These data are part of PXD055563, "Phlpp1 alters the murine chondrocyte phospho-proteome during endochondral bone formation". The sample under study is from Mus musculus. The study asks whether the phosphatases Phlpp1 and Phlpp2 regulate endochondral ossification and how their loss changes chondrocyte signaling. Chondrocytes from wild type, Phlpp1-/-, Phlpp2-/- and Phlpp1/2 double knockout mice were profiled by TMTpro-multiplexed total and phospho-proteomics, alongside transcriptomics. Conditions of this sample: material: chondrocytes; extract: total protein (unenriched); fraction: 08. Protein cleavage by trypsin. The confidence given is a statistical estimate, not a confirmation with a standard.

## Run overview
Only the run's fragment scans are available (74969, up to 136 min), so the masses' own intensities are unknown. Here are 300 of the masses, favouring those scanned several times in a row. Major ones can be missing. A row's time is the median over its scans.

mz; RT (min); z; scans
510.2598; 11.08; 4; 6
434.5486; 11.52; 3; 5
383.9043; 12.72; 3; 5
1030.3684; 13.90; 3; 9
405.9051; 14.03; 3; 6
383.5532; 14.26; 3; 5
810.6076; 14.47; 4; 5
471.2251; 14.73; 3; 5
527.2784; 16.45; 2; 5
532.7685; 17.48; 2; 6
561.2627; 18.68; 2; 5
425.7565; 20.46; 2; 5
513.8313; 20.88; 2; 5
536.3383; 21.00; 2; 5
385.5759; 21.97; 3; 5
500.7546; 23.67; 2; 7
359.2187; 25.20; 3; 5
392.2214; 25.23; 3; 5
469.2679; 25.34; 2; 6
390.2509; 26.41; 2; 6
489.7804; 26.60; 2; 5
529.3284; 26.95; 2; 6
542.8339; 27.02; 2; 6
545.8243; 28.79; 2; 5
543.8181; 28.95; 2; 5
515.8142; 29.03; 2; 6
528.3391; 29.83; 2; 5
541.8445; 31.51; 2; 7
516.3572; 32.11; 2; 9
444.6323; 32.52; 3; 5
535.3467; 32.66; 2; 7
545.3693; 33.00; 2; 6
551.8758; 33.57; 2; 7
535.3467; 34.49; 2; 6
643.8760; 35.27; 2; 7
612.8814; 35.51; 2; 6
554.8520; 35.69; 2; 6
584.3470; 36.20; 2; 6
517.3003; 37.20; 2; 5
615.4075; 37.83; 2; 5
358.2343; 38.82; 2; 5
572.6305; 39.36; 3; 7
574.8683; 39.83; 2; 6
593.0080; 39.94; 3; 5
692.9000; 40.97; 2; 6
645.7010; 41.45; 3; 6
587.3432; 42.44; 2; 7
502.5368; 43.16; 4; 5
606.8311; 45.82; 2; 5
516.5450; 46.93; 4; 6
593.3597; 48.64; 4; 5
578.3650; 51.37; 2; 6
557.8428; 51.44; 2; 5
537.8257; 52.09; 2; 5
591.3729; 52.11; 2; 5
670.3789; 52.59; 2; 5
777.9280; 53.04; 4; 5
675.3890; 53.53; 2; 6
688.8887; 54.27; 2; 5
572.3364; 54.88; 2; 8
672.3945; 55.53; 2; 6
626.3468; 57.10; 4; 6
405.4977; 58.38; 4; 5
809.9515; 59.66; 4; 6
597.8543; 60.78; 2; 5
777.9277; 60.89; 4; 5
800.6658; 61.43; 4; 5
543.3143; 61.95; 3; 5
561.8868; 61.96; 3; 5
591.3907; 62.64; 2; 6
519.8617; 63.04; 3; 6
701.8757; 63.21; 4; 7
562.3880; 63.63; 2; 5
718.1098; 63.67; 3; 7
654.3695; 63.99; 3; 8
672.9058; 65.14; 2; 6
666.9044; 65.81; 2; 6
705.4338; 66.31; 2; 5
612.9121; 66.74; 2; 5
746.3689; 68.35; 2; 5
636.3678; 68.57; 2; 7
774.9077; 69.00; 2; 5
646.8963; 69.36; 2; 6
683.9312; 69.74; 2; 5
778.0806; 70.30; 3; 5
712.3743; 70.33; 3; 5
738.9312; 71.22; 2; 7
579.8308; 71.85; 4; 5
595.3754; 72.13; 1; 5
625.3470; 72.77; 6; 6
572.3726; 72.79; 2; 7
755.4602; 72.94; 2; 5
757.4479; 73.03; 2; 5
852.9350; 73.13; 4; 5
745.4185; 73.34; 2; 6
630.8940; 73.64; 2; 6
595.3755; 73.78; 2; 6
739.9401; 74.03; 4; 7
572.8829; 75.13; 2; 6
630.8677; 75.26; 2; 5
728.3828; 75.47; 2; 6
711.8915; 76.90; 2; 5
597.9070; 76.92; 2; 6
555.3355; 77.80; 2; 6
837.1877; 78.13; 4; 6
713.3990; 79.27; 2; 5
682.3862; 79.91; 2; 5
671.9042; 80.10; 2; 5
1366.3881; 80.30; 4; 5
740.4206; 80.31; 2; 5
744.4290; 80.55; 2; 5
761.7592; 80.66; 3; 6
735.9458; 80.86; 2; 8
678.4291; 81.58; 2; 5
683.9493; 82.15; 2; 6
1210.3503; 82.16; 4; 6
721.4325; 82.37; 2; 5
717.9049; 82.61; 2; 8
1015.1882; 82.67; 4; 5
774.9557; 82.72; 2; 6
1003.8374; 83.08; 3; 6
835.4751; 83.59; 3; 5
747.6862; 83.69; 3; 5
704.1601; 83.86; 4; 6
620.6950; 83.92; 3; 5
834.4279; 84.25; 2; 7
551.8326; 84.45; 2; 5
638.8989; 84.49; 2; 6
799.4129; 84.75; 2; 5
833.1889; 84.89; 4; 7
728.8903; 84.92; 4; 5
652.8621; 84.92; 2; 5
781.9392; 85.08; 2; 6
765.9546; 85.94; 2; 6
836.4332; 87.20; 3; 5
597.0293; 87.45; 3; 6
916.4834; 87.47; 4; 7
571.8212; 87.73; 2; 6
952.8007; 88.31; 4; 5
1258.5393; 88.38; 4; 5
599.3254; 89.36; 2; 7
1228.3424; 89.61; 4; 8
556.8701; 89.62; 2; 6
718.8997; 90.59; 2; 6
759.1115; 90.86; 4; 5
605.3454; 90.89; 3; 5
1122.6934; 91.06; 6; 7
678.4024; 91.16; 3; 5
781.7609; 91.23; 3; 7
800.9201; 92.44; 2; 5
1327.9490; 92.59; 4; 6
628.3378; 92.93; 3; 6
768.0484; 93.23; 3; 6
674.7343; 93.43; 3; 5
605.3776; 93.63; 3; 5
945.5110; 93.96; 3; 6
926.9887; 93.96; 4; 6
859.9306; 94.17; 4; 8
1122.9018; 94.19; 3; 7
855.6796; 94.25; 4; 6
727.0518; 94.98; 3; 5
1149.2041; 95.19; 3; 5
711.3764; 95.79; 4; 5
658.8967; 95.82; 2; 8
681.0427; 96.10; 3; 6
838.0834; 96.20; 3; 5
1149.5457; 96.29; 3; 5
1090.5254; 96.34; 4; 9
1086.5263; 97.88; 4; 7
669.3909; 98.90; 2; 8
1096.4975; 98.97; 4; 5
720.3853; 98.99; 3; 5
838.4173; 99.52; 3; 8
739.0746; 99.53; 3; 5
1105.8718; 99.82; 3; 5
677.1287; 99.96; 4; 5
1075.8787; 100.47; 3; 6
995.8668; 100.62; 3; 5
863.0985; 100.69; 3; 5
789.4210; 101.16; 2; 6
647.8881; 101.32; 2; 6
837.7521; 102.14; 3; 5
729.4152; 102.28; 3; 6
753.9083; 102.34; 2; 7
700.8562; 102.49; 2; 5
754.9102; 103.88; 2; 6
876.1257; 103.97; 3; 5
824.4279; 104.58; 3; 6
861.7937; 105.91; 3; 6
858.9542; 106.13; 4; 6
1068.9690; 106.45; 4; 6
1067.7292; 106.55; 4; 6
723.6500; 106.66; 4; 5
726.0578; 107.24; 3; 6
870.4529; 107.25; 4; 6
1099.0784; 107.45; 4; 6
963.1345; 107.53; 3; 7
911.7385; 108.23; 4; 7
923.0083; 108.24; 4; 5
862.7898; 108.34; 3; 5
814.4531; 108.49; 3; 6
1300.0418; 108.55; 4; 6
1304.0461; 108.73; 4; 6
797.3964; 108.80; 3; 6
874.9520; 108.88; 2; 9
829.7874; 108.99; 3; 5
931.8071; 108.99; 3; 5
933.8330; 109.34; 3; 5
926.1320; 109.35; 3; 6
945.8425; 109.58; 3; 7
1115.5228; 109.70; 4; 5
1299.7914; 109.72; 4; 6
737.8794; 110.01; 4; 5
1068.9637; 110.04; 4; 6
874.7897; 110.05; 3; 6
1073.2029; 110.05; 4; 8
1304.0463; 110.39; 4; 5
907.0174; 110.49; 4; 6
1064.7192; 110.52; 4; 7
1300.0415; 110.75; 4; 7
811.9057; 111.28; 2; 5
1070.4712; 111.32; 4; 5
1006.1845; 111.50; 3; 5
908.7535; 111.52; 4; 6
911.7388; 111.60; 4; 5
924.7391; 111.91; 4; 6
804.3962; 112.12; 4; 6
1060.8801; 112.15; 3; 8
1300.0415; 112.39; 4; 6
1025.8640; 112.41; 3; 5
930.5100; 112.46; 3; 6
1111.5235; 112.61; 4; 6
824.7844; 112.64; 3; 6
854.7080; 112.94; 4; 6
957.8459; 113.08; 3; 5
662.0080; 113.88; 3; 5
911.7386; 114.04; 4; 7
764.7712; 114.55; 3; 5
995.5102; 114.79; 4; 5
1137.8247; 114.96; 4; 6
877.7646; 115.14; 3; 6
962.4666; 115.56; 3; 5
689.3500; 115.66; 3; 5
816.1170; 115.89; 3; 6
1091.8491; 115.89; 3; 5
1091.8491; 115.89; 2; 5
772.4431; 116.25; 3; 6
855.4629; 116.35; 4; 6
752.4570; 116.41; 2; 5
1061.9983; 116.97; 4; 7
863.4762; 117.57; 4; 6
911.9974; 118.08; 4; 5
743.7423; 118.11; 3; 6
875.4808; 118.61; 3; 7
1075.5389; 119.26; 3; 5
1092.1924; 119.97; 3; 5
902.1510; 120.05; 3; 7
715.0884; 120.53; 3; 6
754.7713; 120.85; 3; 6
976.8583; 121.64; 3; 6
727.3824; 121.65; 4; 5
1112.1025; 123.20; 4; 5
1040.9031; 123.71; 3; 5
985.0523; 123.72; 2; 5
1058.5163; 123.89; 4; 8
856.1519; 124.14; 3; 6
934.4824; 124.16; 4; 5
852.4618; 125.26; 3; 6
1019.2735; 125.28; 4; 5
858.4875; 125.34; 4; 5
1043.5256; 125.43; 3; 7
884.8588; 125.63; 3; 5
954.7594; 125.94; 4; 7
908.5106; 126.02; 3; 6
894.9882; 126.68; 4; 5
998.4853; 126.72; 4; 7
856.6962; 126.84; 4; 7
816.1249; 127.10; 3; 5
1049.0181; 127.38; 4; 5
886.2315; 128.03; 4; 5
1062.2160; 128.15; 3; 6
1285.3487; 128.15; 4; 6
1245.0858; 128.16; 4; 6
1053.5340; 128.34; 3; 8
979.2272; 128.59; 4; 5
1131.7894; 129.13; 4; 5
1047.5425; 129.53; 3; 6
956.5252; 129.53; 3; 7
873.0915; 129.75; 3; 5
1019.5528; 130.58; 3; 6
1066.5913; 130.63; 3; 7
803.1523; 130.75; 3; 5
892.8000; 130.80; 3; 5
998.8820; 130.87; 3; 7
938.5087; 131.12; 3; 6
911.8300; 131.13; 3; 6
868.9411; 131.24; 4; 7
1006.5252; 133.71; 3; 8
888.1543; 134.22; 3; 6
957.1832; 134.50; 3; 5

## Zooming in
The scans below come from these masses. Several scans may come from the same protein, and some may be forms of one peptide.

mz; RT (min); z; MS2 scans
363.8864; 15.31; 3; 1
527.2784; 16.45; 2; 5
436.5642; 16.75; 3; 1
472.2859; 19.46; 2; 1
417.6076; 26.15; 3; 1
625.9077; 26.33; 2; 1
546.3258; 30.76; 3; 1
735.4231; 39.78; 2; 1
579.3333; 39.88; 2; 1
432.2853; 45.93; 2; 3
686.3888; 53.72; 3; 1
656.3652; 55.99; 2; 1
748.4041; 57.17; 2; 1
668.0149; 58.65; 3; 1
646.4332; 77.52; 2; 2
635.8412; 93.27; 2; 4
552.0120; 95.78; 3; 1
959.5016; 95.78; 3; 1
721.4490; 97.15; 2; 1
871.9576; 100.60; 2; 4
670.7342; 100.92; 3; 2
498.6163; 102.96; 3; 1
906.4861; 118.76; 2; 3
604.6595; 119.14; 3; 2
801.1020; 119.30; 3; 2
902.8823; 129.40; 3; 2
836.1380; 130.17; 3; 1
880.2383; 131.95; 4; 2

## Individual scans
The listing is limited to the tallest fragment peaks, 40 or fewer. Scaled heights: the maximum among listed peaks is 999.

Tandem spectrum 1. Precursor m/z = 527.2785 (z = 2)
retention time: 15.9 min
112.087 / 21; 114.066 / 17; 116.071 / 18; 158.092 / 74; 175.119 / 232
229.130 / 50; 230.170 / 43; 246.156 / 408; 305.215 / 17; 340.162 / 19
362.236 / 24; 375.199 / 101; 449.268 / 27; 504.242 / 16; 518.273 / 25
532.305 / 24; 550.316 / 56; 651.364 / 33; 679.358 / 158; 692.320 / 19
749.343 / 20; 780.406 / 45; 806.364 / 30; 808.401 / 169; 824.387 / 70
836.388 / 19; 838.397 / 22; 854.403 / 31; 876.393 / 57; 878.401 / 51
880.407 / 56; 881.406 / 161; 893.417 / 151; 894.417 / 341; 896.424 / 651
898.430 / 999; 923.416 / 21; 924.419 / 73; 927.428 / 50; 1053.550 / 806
What each peak is:
ion	m/z
imm R-NH3	112.087
y1-NH3	158.092
y1	175.119
y2-NH3	229.130
y2	246.156
cleaved tag	305.215
b1	362.236
y3	375.199
b2	449.268
y4	504.242
precursor-H2O²⁺	518.273
b3-H2O	532.305
b3	550.316
a4	651.364
b4	679.358
y6	692.320
a5	780.406
b5	808.401
precursor	1053.550
ID: (tmtpro)-GSTEEAR
Match probability: 0.99

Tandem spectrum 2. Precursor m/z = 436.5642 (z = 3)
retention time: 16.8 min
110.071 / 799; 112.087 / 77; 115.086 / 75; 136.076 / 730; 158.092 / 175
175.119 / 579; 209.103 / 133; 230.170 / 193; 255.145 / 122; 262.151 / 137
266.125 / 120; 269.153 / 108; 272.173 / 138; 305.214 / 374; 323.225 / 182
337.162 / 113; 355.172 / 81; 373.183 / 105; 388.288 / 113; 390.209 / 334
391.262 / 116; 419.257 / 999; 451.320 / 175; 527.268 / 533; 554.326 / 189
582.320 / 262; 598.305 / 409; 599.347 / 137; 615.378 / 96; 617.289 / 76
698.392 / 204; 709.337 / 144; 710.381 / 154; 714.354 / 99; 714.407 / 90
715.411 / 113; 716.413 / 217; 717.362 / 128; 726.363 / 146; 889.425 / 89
What each peak is:
ion	m/z
imm H	110.071
imm R-NH3	112.087
imm Y	136.076
y1-NH3	158.092
y1	175.119
internal AH	209.103
y2	262.151
internal HQ	266.125
cleaved tag	305.214
internal QAH	337.162
y6-NH3²⁺	355.172
y3-NH3	373.183
y3	390.209
a1	391.262
b1	419.257
y4	527.268
a2	554.326
b2	582.320
y5	598.305
y6-NH3	709.337
b3	710.381
y6	726.363
y7	889.425
ID: (tmtpro)-NYQAHQSR
Match probability: 0.99

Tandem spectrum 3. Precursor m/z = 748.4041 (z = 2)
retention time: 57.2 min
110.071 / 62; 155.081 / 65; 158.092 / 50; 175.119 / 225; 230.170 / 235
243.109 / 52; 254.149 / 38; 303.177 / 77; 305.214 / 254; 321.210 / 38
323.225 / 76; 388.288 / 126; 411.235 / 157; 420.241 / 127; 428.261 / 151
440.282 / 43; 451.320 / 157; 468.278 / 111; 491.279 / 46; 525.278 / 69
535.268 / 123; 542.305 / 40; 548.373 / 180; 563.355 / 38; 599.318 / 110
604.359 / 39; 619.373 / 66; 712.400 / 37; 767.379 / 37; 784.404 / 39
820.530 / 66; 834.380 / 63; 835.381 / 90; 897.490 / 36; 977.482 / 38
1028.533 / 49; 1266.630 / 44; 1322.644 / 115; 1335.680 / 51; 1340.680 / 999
What each peak is:
ion	m/z
y1-NH3	158.092
y1	175.119
internal PGV	254.149
cleaved tag	305.214
y4-NH3	411.235
y4	428.261
a1	440.282
b1	468.278
y5-NH3	525.278
y5	542.305
b2	599.318
b3	712.400
y7-NH3	767.379
y7	784.404
y8	897.490
y9	1028.533
ID: (tmtpro)-YMINQNPGVR
Match probability: 0.99

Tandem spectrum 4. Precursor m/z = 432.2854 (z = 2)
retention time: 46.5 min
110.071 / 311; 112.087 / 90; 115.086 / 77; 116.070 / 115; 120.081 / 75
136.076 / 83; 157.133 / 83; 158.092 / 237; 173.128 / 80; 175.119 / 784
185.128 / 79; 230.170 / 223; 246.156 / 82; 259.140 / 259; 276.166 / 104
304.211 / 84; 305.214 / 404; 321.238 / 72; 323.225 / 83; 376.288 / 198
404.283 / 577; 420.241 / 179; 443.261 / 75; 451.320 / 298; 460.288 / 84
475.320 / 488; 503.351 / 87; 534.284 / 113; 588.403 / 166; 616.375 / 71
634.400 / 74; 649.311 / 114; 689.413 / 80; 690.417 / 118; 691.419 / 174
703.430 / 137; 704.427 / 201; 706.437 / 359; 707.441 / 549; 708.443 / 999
What each peak is: no assignments
ID: not identified

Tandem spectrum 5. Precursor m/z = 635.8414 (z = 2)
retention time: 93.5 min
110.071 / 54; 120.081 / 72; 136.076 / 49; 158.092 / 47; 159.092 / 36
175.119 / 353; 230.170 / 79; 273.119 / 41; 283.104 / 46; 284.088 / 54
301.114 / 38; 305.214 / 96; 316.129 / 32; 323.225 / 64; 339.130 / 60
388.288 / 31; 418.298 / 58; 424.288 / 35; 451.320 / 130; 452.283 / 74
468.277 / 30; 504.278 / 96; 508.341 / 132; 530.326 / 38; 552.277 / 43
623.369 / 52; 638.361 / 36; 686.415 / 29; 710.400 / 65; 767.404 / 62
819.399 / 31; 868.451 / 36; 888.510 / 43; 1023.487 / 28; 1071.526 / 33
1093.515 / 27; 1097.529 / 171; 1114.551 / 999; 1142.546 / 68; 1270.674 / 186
What each peak is:
ion	m/z
imm F	120.081
y1-NH3	158.092
imm W	159.092
y1	175.119
y2-NH3	273.119
cleaved tag	305.214
a1	424.288
b1	452.283
y4	504.278
b2	638.361
b3	767.404
y6	819.399
b4	868.451
precursor	1270.674
ID: (tmtpro)-FWETLDR
Match probability: 0.99

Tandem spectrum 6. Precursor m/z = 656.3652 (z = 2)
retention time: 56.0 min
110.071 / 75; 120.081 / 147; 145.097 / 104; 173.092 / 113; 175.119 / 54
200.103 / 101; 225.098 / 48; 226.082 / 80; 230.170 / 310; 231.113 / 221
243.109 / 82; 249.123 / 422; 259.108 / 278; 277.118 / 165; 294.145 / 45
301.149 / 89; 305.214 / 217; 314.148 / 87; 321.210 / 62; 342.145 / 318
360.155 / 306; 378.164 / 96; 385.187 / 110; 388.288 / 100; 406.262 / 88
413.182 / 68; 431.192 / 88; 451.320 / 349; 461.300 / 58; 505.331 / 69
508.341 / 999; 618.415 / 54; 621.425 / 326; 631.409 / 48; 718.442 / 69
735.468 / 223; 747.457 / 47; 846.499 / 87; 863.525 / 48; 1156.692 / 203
What each peak is:
ion	m/z
imm F	120.081
internal TA-CO	145.097
internal TA	173.092
internal AQ	200.103
internal QN	243.109
a2	249.123
b2-H2O	259.108
b2	277.118
internal TAQ	301.149
cleaved tag	305.214
internal AQN	314.148
b3-H2O	360.155
b3	378.164
b4-H2O	431.192
y1	451.320
y2	508.341
y3	621.425
y4-NH3	718.442
y4	735.468
y5-NH3	846.499
y5	863.525
ID: EFTAQNLGK(tmtpro)
Match probability: 0.99

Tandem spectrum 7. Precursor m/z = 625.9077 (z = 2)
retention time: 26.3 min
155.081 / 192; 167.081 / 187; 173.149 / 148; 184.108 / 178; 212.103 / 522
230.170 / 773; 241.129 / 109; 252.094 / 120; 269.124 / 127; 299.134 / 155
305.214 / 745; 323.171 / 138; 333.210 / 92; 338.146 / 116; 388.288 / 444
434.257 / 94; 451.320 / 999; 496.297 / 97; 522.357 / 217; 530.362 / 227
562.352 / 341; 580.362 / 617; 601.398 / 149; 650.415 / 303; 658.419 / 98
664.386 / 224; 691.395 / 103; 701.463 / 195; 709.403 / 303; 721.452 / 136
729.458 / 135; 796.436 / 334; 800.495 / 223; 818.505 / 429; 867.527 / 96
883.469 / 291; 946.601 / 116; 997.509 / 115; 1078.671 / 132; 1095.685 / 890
What each peak is:
ion	m/z
cleaved tag	305.214
y1	451.320
y2	522.357
b2	530.362
b3	601.398
y4	650.415
b4	658.419
a5	701.463
y5	721.452
b5	729.458
b6	800.495
y6	818.505
ID: K(tmtpro)PAGAAK(tmtpro)
Match probability: 0.85
Other possibilities: another sequence or form [0.15]

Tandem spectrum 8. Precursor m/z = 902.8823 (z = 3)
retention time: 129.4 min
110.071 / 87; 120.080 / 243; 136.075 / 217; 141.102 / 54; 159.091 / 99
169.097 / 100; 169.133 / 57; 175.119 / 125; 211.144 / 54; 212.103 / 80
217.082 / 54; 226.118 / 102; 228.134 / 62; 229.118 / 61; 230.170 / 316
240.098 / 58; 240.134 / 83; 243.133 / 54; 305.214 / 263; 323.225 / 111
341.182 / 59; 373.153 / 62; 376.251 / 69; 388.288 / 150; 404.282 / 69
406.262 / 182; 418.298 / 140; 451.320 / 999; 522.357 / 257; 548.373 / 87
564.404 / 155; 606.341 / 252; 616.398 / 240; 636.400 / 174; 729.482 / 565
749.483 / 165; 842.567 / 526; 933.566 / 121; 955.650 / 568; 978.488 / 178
What each peak is:
ion	m/z
internal PA-CO	141.102
internal PA	169.097
internal PI	211.144
internal LN	228.134
internal PAA	240.134
cleaved tag	305.214
internal PAAT	341.182
b1	406.262
y1	451.320
y2	522.357
b3	616.398
y3	636.400
b4	729.482
y4	749.483
b5	842.567
y6-CH4SO	933.566
b6	955.650
ID: (tmtpro)-TPIIIIPAATTSLITM(ox)LNAK(tmtpro)
Match probability: 0.90

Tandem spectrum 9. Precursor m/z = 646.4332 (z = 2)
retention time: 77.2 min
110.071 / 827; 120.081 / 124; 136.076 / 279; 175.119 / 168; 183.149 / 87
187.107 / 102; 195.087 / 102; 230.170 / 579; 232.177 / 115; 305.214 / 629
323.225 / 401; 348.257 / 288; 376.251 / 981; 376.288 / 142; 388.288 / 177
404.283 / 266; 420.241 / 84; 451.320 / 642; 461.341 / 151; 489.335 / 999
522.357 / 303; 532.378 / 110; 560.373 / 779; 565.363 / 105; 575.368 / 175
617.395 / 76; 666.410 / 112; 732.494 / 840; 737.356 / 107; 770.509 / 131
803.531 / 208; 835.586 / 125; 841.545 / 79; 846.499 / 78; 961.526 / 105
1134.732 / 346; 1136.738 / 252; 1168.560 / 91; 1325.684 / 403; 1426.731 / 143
What each peak is:
ion	m/z
cleaved tag	305.214
a1	348.257
b1	376.251
y1	451.320
a2	461.341
b2	489.335
y2	522.357
a3	532.378
b3	560.373
y4	732.494
b5	770.509
y5	803.531
b6	841.545
ID: (tmtpro)-AIAPIAK(tmtpro)
Match probability: 0.55
Other possibilities: (tmtpro)-AAIPIAK(tmtpro) [0.20]; another sequence or form [0.25]
The peaks leave doubt about the order of one residue pair.

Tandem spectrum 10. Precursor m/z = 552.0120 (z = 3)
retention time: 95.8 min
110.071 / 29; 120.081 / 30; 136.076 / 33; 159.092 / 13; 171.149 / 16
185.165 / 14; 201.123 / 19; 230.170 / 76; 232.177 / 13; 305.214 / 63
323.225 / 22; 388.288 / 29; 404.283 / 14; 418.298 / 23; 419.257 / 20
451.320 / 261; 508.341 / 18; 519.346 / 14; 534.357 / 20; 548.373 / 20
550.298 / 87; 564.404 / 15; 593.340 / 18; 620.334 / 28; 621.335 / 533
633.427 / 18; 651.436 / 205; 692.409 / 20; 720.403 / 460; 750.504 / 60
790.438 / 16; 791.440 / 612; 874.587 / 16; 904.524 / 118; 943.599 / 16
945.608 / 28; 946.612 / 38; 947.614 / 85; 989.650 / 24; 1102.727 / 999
What each peak is:
ion	m/z
internal VT	201.123
cleaved tag	305.214
b2	419.257
y1	451.320
y7-H2O²⁺	508.341
y2-H2O	534.357
b3	550.298
a4	593.340
b4	621.335
y3-H2O	633.427
y3	651.436
a5	692.409
b5	720.403
y4	750.504
b6	791.440
b7	904.524
ID: (tmtpro)-GGMAVALVVTK(tmtpro)
Match probability: 0.99

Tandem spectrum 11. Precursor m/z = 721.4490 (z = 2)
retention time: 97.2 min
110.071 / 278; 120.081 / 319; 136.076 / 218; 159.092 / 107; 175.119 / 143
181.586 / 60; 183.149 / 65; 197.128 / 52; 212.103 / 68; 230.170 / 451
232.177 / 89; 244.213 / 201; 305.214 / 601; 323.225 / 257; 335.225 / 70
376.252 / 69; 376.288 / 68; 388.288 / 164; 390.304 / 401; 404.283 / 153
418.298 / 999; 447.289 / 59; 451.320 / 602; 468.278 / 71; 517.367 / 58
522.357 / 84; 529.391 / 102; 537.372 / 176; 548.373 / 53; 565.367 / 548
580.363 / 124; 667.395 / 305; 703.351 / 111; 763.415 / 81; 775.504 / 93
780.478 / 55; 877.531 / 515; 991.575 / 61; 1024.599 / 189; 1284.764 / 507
What each peak is:
ion	m/z
imm F	120.081
cleaved tag	305.214
a1	390.304
b1	418.298
y1	451.320
a2	537.372
b2	565.367
y2	580.363
y3	667.395
b4	775.504
y4	780.478
y5	877.531
b6	991.575
y6	1024.599
ID: (tmtpro)-LFPLSEK(tmtpro)
Match probability: 0.99

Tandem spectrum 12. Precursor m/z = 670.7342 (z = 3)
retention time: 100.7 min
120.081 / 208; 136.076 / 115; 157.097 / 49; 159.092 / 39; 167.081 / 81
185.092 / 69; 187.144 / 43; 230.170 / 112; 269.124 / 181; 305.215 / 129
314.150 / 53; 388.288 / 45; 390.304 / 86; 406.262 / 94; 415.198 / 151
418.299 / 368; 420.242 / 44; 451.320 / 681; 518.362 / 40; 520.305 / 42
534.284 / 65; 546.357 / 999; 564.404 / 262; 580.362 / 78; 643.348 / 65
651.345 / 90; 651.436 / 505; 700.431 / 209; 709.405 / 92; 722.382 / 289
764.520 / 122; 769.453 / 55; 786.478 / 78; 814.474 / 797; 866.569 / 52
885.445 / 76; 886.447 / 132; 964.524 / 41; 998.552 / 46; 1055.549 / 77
What each peak is:
ion	m/z
imm F	120.081
internal PS-CO	157.097
internal PS-H2O	167.081
internal PS	185.092
internal PGN	269.124
cleaved tag	305.215
a1	390.304
b1	418.299
y1	451.320
a2	518.362
b2	546.357
y2	564.404
y3	651.436
b4	700.431
y4	764.520
a5	786.478
b5	814.474
b7	998.552
ID: (tmtpro)-IQPGNPSFTLSLK(tmtpro)
Match probability: 0.99
Apparently also in the isolation window: (tmtpro)-NTMAYIGFVEEK(tmtpro), 3+, precursor 670.70. Ions: b2 520.305, y2 580.362, b3 651.345, y3 709.405, b4 722.382, b5 885.445, b7 1055.549

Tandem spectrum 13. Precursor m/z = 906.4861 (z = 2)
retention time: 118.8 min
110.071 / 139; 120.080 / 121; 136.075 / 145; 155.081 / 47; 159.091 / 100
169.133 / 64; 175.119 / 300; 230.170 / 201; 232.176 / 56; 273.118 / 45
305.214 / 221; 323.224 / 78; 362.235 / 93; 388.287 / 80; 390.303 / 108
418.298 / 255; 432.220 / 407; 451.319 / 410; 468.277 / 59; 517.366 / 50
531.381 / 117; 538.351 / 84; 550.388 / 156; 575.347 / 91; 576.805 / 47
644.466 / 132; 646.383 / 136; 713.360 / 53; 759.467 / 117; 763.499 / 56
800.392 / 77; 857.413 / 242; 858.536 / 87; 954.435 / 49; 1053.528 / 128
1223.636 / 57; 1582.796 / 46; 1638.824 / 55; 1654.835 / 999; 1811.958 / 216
What each peak is:
ion	m/z
imm Y	136.075
y1	175.119
y2-NH3	273.118
cleaved tag	305.214
b1	362.235
y4	432.220
b3	575.347
b4	646.383
b5	759.467
b6	858.536
y8	954.435
precursor	1811.958
ID: (tmtpro)-GVNAIVYMIDAADR
Match probability: 0.99

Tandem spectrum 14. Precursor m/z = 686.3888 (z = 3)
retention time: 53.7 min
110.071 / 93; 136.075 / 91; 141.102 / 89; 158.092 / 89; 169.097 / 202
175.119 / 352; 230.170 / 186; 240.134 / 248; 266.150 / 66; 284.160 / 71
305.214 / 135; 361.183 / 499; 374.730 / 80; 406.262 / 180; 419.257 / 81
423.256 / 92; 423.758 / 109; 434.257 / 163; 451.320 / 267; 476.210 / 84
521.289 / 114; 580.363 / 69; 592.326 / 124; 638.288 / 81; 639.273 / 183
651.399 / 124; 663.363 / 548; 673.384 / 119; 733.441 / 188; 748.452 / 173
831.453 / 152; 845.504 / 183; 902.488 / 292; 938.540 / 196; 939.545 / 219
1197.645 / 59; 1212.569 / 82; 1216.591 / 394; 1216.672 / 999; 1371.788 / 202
What each peak is:
ion	m/z
internal AAP	240.134
internal APP	266.150
cleaved tag	305.214
y4²⁺	374.730
y5²⁺	423.256
y1	451.320
b2	521.289
y2	580.363
b3	592.326
y3	651.399
b4	663.363
y4	748.452
b6	831.453
y5	845.504
b7	902.488
ID: (tmtpro)-SEAAPAAPAAAPPAEK(tmtpro)
Match probability: 0.98

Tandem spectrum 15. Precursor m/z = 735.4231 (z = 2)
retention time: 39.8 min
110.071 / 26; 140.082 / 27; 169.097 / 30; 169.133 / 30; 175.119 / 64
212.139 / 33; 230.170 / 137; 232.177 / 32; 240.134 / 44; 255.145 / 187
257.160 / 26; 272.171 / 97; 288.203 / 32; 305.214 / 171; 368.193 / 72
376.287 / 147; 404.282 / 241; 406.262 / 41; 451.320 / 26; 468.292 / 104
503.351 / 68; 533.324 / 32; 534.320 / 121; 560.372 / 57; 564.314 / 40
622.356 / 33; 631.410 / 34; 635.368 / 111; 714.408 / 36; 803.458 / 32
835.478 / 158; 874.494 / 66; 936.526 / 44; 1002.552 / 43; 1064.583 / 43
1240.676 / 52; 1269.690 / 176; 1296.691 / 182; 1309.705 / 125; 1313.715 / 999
What each peak is:
ion	m/z
y1	175.119
internal PAA	240.134
y2-NH3	255.145
y2	272.171
cleaved tag	305.214
internal PAAQ	368.193
b1	406.262
y4	468.292
b2	534.320
internal PAAQPV	564.314
b3	635.368
b4-H2O	714.408
b5	803.458
y8	835.478
b6	874.494
y9	936.526
b7	1002.552
y10	1064.583
ID: (tmtpro)-TQTPAAQPVPR
Match probability: 0.99

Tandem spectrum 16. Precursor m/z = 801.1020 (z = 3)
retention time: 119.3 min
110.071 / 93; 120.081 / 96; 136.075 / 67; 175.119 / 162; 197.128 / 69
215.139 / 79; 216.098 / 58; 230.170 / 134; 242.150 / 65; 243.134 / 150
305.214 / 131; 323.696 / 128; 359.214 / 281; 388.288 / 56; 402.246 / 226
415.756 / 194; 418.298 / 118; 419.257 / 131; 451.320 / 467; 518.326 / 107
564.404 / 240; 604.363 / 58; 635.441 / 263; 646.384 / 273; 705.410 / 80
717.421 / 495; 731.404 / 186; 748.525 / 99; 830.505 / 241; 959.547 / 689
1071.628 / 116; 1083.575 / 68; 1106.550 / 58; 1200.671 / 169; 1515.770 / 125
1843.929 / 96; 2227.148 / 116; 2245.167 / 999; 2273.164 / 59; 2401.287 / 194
What each peak is:
ion	m/z
imm Y	136.075
y1	175.119
cleaved tag	305.214
y3	402.246
y6	731.404
y9	1106.550
precursor	2401.287
ID: (tmtpro)-ALSEIAGITLPYDTLDQVR and a sodium ion in place of a proton (+21.982 Da), position not fixed by the fragments
Match probability: 0.40
Other possibilities: (tmtpro)-VPRTSLRQGWRPAADC(cam)AR [0.05]; another sequence or form [0.55]
Another sequence also explains some of the peaks.

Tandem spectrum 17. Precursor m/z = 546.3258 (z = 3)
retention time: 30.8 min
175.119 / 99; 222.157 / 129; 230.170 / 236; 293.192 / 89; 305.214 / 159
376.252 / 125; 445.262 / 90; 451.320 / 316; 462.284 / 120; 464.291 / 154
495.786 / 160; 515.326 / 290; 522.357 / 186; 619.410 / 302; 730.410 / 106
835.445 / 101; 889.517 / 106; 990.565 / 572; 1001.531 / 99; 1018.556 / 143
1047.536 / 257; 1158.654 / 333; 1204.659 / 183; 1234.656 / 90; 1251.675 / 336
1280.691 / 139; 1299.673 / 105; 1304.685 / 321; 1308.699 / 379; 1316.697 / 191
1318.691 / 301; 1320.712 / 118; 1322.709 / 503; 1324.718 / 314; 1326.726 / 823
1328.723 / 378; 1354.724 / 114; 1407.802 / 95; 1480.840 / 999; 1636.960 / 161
What each peak is:
ion	m/z
cleaved tag	305.214
b1	376.252
y1	451.320
b2-NH3	515.326
y2	522.357
y3	619.410
a8	990.565
b8-NH3	1001.531
b8	1018.556
precursor	1636.960
ID: (tmtpro)-ARPGSGSTPAK(tmtpro)
Match probability: 0.90

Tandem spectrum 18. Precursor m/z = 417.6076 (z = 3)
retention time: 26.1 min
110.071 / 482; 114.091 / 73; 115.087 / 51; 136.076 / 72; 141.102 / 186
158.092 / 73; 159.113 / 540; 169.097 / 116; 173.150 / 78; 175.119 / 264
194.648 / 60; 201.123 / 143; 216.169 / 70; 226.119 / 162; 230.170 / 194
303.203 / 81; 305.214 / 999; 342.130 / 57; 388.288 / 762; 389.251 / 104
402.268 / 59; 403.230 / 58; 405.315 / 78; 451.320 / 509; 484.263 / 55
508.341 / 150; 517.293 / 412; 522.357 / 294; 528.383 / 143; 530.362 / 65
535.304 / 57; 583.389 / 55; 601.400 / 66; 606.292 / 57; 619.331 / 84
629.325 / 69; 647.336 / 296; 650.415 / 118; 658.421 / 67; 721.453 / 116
The same neutral mass as scan 7, at another charge and at about the same time. Recurring here: scan 7's b2, b3, b4, y1, y2, y4 and y5.
What each peak is:
ion	m/z
cleaved tag	305.214
a1	405.315
y1	451.320
y2	522.357
b2	530.362
b3-H2O	583.389
b3	601.400
y4	650.415
b4	658.421
y5	721.453
ID: K(tmtpro)PAGAAK(tmtpro)
Match probability: 0.85
Other possibilities: another sequence or form [0.15]

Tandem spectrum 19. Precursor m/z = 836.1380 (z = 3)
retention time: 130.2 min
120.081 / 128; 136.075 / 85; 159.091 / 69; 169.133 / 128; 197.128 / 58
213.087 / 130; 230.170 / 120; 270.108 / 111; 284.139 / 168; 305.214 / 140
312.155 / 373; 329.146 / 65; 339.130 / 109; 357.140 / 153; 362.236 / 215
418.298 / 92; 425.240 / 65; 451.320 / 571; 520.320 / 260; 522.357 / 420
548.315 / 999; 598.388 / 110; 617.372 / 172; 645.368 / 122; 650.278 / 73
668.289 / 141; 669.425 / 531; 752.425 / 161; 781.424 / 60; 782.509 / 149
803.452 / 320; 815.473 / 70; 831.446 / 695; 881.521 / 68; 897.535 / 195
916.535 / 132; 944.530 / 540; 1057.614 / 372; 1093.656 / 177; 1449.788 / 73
What each peak is:
ion	m/z
imm F	120.081
imm W	159.091
internal PV-CO	169.133
internal PV	197.128
internal PD	213.087
internal PDG	270.108
internal WP	284.139
cleaved tag	305.214
internal PVD	312.155
internal PDGS	357.140
b1	362.236
internal PVDI	425.240
y1	451.320
a2	520.320
y2	522.357
b2	548.315
a3	617.372
b3	645.368
y3	669.425
y4	782.509
a4	803.452
b4	831.446
y5	897.535
a5	916.535
b5	944.530
b6	1057.614
y7	1093.656
y11	1449.788
ID: (tmtpro)-GWPWLLPDGSPVDIFAK(tmtpro)
Match probability: 0.99

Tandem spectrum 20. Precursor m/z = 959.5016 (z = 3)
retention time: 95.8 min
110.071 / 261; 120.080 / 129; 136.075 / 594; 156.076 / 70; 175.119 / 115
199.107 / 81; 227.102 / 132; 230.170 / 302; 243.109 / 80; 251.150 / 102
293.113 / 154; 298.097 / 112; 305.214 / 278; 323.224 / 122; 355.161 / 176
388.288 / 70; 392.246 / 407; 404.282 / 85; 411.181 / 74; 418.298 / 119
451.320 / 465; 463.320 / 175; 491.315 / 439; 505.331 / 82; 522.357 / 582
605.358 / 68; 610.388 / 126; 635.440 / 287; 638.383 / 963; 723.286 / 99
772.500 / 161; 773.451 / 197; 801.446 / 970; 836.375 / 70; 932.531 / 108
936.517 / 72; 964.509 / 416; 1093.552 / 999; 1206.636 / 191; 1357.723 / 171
What each peak is:
ion	m/z
imm H	110.071
imm F	120.080
imm Y	136.075
internal PE-CO	199.107
internal PE	227.102
internal QN	243.109
internal HL	251.150
internal YE	293.113
internal C(cam)H	298.097
cleaved tag	305.214
internal PEQ	355.161
b1	392.246
internal C(cam)HL	411.181
y1	451.320
a2	463.320
b2	491.315
y2-NH3	505.331
y2	522.357
a3	610.388
y3	635.440
b3	638.383
internal PEQAC(cam)H	723.286
y4	772.500
a4	773.451
b4	801.446
y5	932.531
a5	936.517
b5	964.509
b6	1093.552
b7	1206.636
y9	1357.723
ID: (tmtpro)-SVFYYEIQNAPEQAC(cam)HLAK(tmtpro)
Match probability: 0.99

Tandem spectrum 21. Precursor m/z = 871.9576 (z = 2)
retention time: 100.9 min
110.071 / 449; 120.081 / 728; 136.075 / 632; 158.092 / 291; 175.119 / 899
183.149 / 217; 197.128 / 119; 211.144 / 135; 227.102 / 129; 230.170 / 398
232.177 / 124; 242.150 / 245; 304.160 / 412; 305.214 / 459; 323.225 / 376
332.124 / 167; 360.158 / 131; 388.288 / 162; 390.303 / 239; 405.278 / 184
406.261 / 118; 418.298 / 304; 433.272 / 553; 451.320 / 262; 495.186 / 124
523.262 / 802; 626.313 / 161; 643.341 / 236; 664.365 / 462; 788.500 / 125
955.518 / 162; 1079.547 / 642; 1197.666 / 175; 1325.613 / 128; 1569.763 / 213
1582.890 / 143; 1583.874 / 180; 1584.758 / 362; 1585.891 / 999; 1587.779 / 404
What each peak is:
ion	m/z
imm F	120.081
y1-NH3	158.092
y1	175.119
cleaved tag	305.214
internal MDL	360.158
a1	390.303
b1	418.298
y4	523.262
b3	664.365
y9	1079.547
y11	1325.613
ID: (tmtpro)-LMDLQLSDSNFR
Match probability: 0.90

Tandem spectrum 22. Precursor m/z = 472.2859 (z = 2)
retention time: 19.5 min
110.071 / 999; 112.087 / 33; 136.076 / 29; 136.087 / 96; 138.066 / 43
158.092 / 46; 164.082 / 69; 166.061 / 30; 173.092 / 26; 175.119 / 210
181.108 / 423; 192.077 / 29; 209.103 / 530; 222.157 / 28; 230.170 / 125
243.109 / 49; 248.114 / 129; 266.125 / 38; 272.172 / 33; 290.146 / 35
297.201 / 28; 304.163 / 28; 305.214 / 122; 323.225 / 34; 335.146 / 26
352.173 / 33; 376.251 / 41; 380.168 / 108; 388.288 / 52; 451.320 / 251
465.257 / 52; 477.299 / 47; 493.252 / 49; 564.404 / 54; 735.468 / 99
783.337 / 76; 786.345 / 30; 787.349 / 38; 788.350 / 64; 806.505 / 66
What each peak is:
ion	m/z
imm H	110.071
a2	181.108
b2	209.103
b3-H2O	248.114
b3	266.125
cleaved tag	305.214
y1	451.320
a6	465.257
b6	493.252
y5	735.468
y6	806.505
ID: HAGGLGK(tmtpro)
Match probability: 0.70
Other possibilities: HAGGGLK(tmtpro) [0.20]
The peaks leave doubt about the order of one residue pair.

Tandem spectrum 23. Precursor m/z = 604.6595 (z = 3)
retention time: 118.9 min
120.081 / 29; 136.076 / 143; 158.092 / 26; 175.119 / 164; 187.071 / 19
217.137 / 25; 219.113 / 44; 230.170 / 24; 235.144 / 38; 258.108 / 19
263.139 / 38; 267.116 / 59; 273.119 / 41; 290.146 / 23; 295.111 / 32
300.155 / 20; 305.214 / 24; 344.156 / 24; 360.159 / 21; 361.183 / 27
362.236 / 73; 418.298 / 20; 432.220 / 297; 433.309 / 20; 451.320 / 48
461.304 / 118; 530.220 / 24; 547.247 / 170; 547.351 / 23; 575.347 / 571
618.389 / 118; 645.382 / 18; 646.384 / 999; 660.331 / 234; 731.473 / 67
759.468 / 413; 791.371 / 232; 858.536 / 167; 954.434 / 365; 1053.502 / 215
Same neutral mass as scan 13, at another charge and at about the same time. Shared peaks include that scan's b1, b3, b4, b5, b6, y1, y4 and y8.
What each peak is:
ion	m/z
imm Y	136.076
y1-NH3	158.092
y1	175.119
internal DA	187.071
internal VY-CO	235.144
internal DAA	258.108
internal VY	263.139
internal YM-CO	267.116
y2-NH3	273.119
y2	290.146
internal YM	295.111
internal IDA	300.155
cleaved tag	305.214
y3-NH3	344.156
internal MID	360.159
y3	361.183
b1	362.236
y4	432.220
a2	433.309
b2	461.304
y5-NH3	530.220
y5	547.247
a3	547.351
b3	575.347
a4	618.389
b4	646.384
y6	660.331
a5	731.473
b5	759.468
y7	791.371
b6	858.536
y8	954.434
y9	1053.502
ID: (tmtpro)-GVNAIVYMIDAADR
Match probability: 0.99

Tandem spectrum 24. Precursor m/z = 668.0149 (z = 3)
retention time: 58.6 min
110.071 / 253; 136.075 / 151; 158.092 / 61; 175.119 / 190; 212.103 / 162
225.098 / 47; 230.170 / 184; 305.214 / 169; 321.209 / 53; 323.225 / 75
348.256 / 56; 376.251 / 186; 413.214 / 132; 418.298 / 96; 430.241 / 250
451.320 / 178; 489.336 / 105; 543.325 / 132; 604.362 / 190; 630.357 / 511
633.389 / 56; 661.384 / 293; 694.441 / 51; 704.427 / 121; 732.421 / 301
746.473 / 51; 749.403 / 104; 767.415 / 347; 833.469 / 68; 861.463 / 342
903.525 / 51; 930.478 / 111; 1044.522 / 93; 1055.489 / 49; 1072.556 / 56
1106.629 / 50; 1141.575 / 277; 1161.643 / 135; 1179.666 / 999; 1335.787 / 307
What each peak is:
ion	m/z
imm H	110.071
imm Y	136.075
y1-NH3	158.092
y1	175.119
internal PN	212.103
internal HS	225.098
cleaved tag	305.214
a1	348.256
b1	376.251
y4-NH3	413.214
y4	430.241
b2	489.336
y5	543.325
b3	604.362
y6	630.357
a4	633.389
b4	661.384
a5	704.427
b5	732.421
y7-H2O	749.403
y7	767.415
a6	833.469
b6	861.463
y8	930.478
y9	1044.522
b8	1072.556
y10	1141.575
ID: (tmtpro)-ALN(deam)GAEPNYHSLPSAR
Match probability: 0.99

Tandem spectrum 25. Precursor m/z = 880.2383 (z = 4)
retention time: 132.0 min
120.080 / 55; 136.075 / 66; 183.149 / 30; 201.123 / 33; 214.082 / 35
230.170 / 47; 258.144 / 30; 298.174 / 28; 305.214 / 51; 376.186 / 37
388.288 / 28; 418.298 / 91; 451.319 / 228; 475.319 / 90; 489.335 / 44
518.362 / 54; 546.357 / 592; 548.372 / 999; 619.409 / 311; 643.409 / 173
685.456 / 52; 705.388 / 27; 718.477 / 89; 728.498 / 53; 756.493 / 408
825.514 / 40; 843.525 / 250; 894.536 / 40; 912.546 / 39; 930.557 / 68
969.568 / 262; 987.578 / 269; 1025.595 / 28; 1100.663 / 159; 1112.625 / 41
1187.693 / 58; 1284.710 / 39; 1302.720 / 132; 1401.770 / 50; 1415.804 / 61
What each peak is:
ion	m/z
imm F	120.080
imm Y	136.075
internal IS	201.123
internal SGL	258.144
internal PIS	298.174
cleaved tag	305.214
internal DLF	376.186
b1	418.298
y1	451.319
b2	475.319
a3	518.362
b3	546.357
y2	548.372
y3	619.409
b4	643.409
y4	718.477
a5	728.498
b5	756.493
b6-H2O	825.514
b6	843.525
b7-H2O	912.546
b7	930.557
b8-H2O	969.568
b8	987.578
y7	1025.595
b9	1100.663
y8	1112.625
b10	1187.693
b11-H2O	1284.710
b11	1302.720
b12	1415.804
ID: (tmtpro)-LGAPISSGLSDLFDLTSGVGTLSGSYVAPK(tmtpro)
Match probability: 0.99

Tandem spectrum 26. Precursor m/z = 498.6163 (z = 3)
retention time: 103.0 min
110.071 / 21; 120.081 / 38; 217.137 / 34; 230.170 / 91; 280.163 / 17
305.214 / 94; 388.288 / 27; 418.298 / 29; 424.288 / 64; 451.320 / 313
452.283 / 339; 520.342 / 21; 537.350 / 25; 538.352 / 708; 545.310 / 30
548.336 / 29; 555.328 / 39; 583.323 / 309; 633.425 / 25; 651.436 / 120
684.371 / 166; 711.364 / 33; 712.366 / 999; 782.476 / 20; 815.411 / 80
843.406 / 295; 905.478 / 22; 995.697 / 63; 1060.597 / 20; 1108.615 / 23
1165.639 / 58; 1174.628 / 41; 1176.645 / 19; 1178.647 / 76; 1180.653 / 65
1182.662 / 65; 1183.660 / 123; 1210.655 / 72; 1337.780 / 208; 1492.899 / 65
What each peak is:
ion	m/z
imm F	120.081
cleaved tag	305.214
a1	424.288
y1	451.320
b1	452.283
y2-H2O	520.342
y2	538.352
a2	555.328
b2	583.323
y3-H2O	633.425
y3	651.436
a3	684.371
b3	712.366
y4	782.476
a4	815.411
b4	843.406
ID: (tmtpro)-FMEMLSK(tmtpro)
Match probability: 0.99

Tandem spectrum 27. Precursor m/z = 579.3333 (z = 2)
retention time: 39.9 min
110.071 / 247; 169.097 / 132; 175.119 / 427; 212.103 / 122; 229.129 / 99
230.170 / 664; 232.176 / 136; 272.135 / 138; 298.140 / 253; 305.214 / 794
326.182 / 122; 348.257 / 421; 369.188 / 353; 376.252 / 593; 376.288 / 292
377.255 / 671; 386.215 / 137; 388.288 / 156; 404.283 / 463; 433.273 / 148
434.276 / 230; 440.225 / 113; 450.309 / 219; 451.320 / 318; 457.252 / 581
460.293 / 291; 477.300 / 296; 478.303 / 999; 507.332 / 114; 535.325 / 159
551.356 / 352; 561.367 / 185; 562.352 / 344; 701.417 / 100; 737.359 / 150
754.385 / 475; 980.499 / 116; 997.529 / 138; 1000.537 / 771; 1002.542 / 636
What each peak is:
ion	m/z
y1	175.119
y4²⁺	229.129
y2-NH3	272.135
internal PAE	298.140
cleaved tag	305.214
y3-NH3	369.188
a1	376.288
y3	386.215
b1	404.283
y4-NH3	440.225
y4	457.252
b4	701.417
y7-NH3	737.359
y7	754.385
ID: (tmtpro)-VPAEAPNR
Match probability: 0.99

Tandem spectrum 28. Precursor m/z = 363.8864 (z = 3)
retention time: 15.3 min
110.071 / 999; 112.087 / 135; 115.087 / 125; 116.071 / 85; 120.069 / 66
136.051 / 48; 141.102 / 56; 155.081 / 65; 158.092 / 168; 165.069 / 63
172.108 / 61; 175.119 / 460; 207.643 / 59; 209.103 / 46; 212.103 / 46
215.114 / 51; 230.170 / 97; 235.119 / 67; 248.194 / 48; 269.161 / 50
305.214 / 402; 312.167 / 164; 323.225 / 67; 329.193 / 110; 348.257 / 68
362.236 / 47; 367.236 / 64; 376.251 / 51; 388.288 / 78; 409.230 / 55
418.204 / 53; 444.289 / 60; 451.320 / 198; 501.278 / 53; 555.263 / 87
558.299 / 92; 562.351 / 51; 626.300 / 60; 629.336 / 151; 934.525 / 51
What each peak is:
ion	m/z
imm R-NH3	112.087
y1-NH3	158.092
y1	175.119
y2-NH3	215.114
cleaved tag	305.214
y3-NH3	312.167
y3	329.193
y5	501.278
y6	558.299
y7	629.336
ID: (tmtpro)-RAGATPGR
Match probability: 0.95

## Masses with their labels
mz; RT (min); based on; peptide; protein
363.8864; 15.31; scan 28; (tmtpro)-RAGATPGR; Utp18
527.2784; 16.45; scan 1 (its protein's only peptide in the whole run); (tmtpro)-GSTEEAR; Proser2 (rests on one peptide)
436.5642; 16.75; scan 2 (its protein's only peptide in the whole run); (tmtpro)-NYQAHQSR; Wdfy2 (rests on one peptide)
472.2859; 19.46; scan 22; HAGGLGK(tmtpro) (uncertain); Ddr1, if the peptide is right
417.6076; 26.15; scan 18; K(tmtpro)PAGAAK(tmtpro); H1-2 (or a close relative)
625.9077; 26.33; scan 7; K(tmtpro)PAGAAK(tmtpro); H1-2 (or a close relative)
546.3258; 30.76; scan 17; (tmtpro)-ARPGSGSTPAK(tmtpro); Utp18
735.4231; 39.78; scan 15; (tmtpro)-TQTPAAQPVPR; Cdc73
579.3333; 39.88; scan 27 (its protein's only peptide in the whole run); (tmtpro)-VPAEAPNR; Tmem223 (rests on one peptide)
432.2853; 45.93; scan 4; unlabelled; -
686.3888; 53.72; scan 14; (tmtpro)-SEAAPAAPAAAPPAEK(tmtpro); H1-2
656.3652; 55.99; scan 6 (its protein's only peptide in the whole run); EFTAQNLGK(tmtpro); Eif3h (rests on one peptide)
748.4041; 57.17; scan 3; (tmtpro)-YMINQNPGVR; Nup214
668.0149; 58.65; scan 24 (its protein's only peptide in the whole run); (tmtpro)-ALN(deam)GAEPNYHSLPSAR; Lamtor1 (rests on one peptide)
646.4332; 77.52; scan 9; (tmtpro)-AIAPIAK(tmtpro) (uncertain); -
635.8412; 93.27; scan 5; (tmtpro)-FWETLDR; Cdc73
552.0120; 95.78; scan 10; (tmtpro)-GGMAVALVVTK(tmtpro); RO60
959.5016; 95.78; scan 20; (tmtpro)-SVFYYEIQNAPEQAC(cam)HLAK(tmtpro); Ywhag
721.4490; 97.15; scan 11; (tmtpro)-LFPLSEK(tmtpro); Thoc1
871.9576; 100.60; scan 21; (tmtpro)-LMDLQLSDSNFR; Thoc1
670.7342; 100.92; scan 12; (tmtpro)-IQPGNPSFTLSLK(tmtpro); Ap1b1
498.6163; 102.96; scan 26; (tmtpro)-FMEMLSK(tmtpro); Ap1b1
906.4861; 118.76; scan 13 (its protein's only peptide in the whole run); (tmtpro)-GVNAIVYMIDAADR; Arl8b (rests on one peptide)
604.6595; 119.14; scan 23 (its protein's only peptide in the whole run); (tmtpro)-GVNAIVYMIDAADR; Arl8b (rests on one peptide)
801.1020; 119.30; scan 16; (tmtpro)-ALSEIAGITLPYDTLDQVR and a sodium ion in place of a proton (+21.982 Da), position not fixed by the fragments (only a guess); Ndufs1, if the peptide is right
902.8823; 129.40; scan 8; (tmtpro)-TPIIIIPAATTSLITM(ox)LNAK(tmtpro); Cdc73
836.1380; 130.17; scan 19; (tmtpro)-GWPWLLPDGSPVDIFAK(tmtpro); Cdc73
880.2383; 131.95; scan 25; (tmtpro)-LGAPISSGLSDLFDLTSGVGTLSGSYVAPK(tmtpro); Ap1b1

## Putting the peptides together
- Scans 5, 8, 15 and 19: 4 peptides of Parafibromin (Cdc73, Q8JZM7). These scans cover residues 332-342, 359-378, 456-472 and 514-520 of its 531 residues.
- Scans 7, 14 and 18: 2 peptides of Histone H1.2 (H1-2, P15864). These scans cover residues 2-17 and 130-136 of its 212 residues. 1 of the peptides could also come from a close relative.
- Scans 11 and 21: 2 peptides of THO complex subunit 1 (Thoc1, Q8R3N6). These scans cover residues 166-172 and 307-318 of its 657 residues.
- Scans 12, 25 and 26: 3 peptides of AP-1 complex subunit beta-1 (Ap1b1, O35643). These scans cover residues 266-272, 688-717 and 911-923 of its 943 residues.
- Scans 17 and 28: 2 peptides of U3 small nucleolar RNA-associated protein 18 homolog (Utp18, Q5SSI6). These scans cover residues 14-21 and 23-33 of its 552 residues.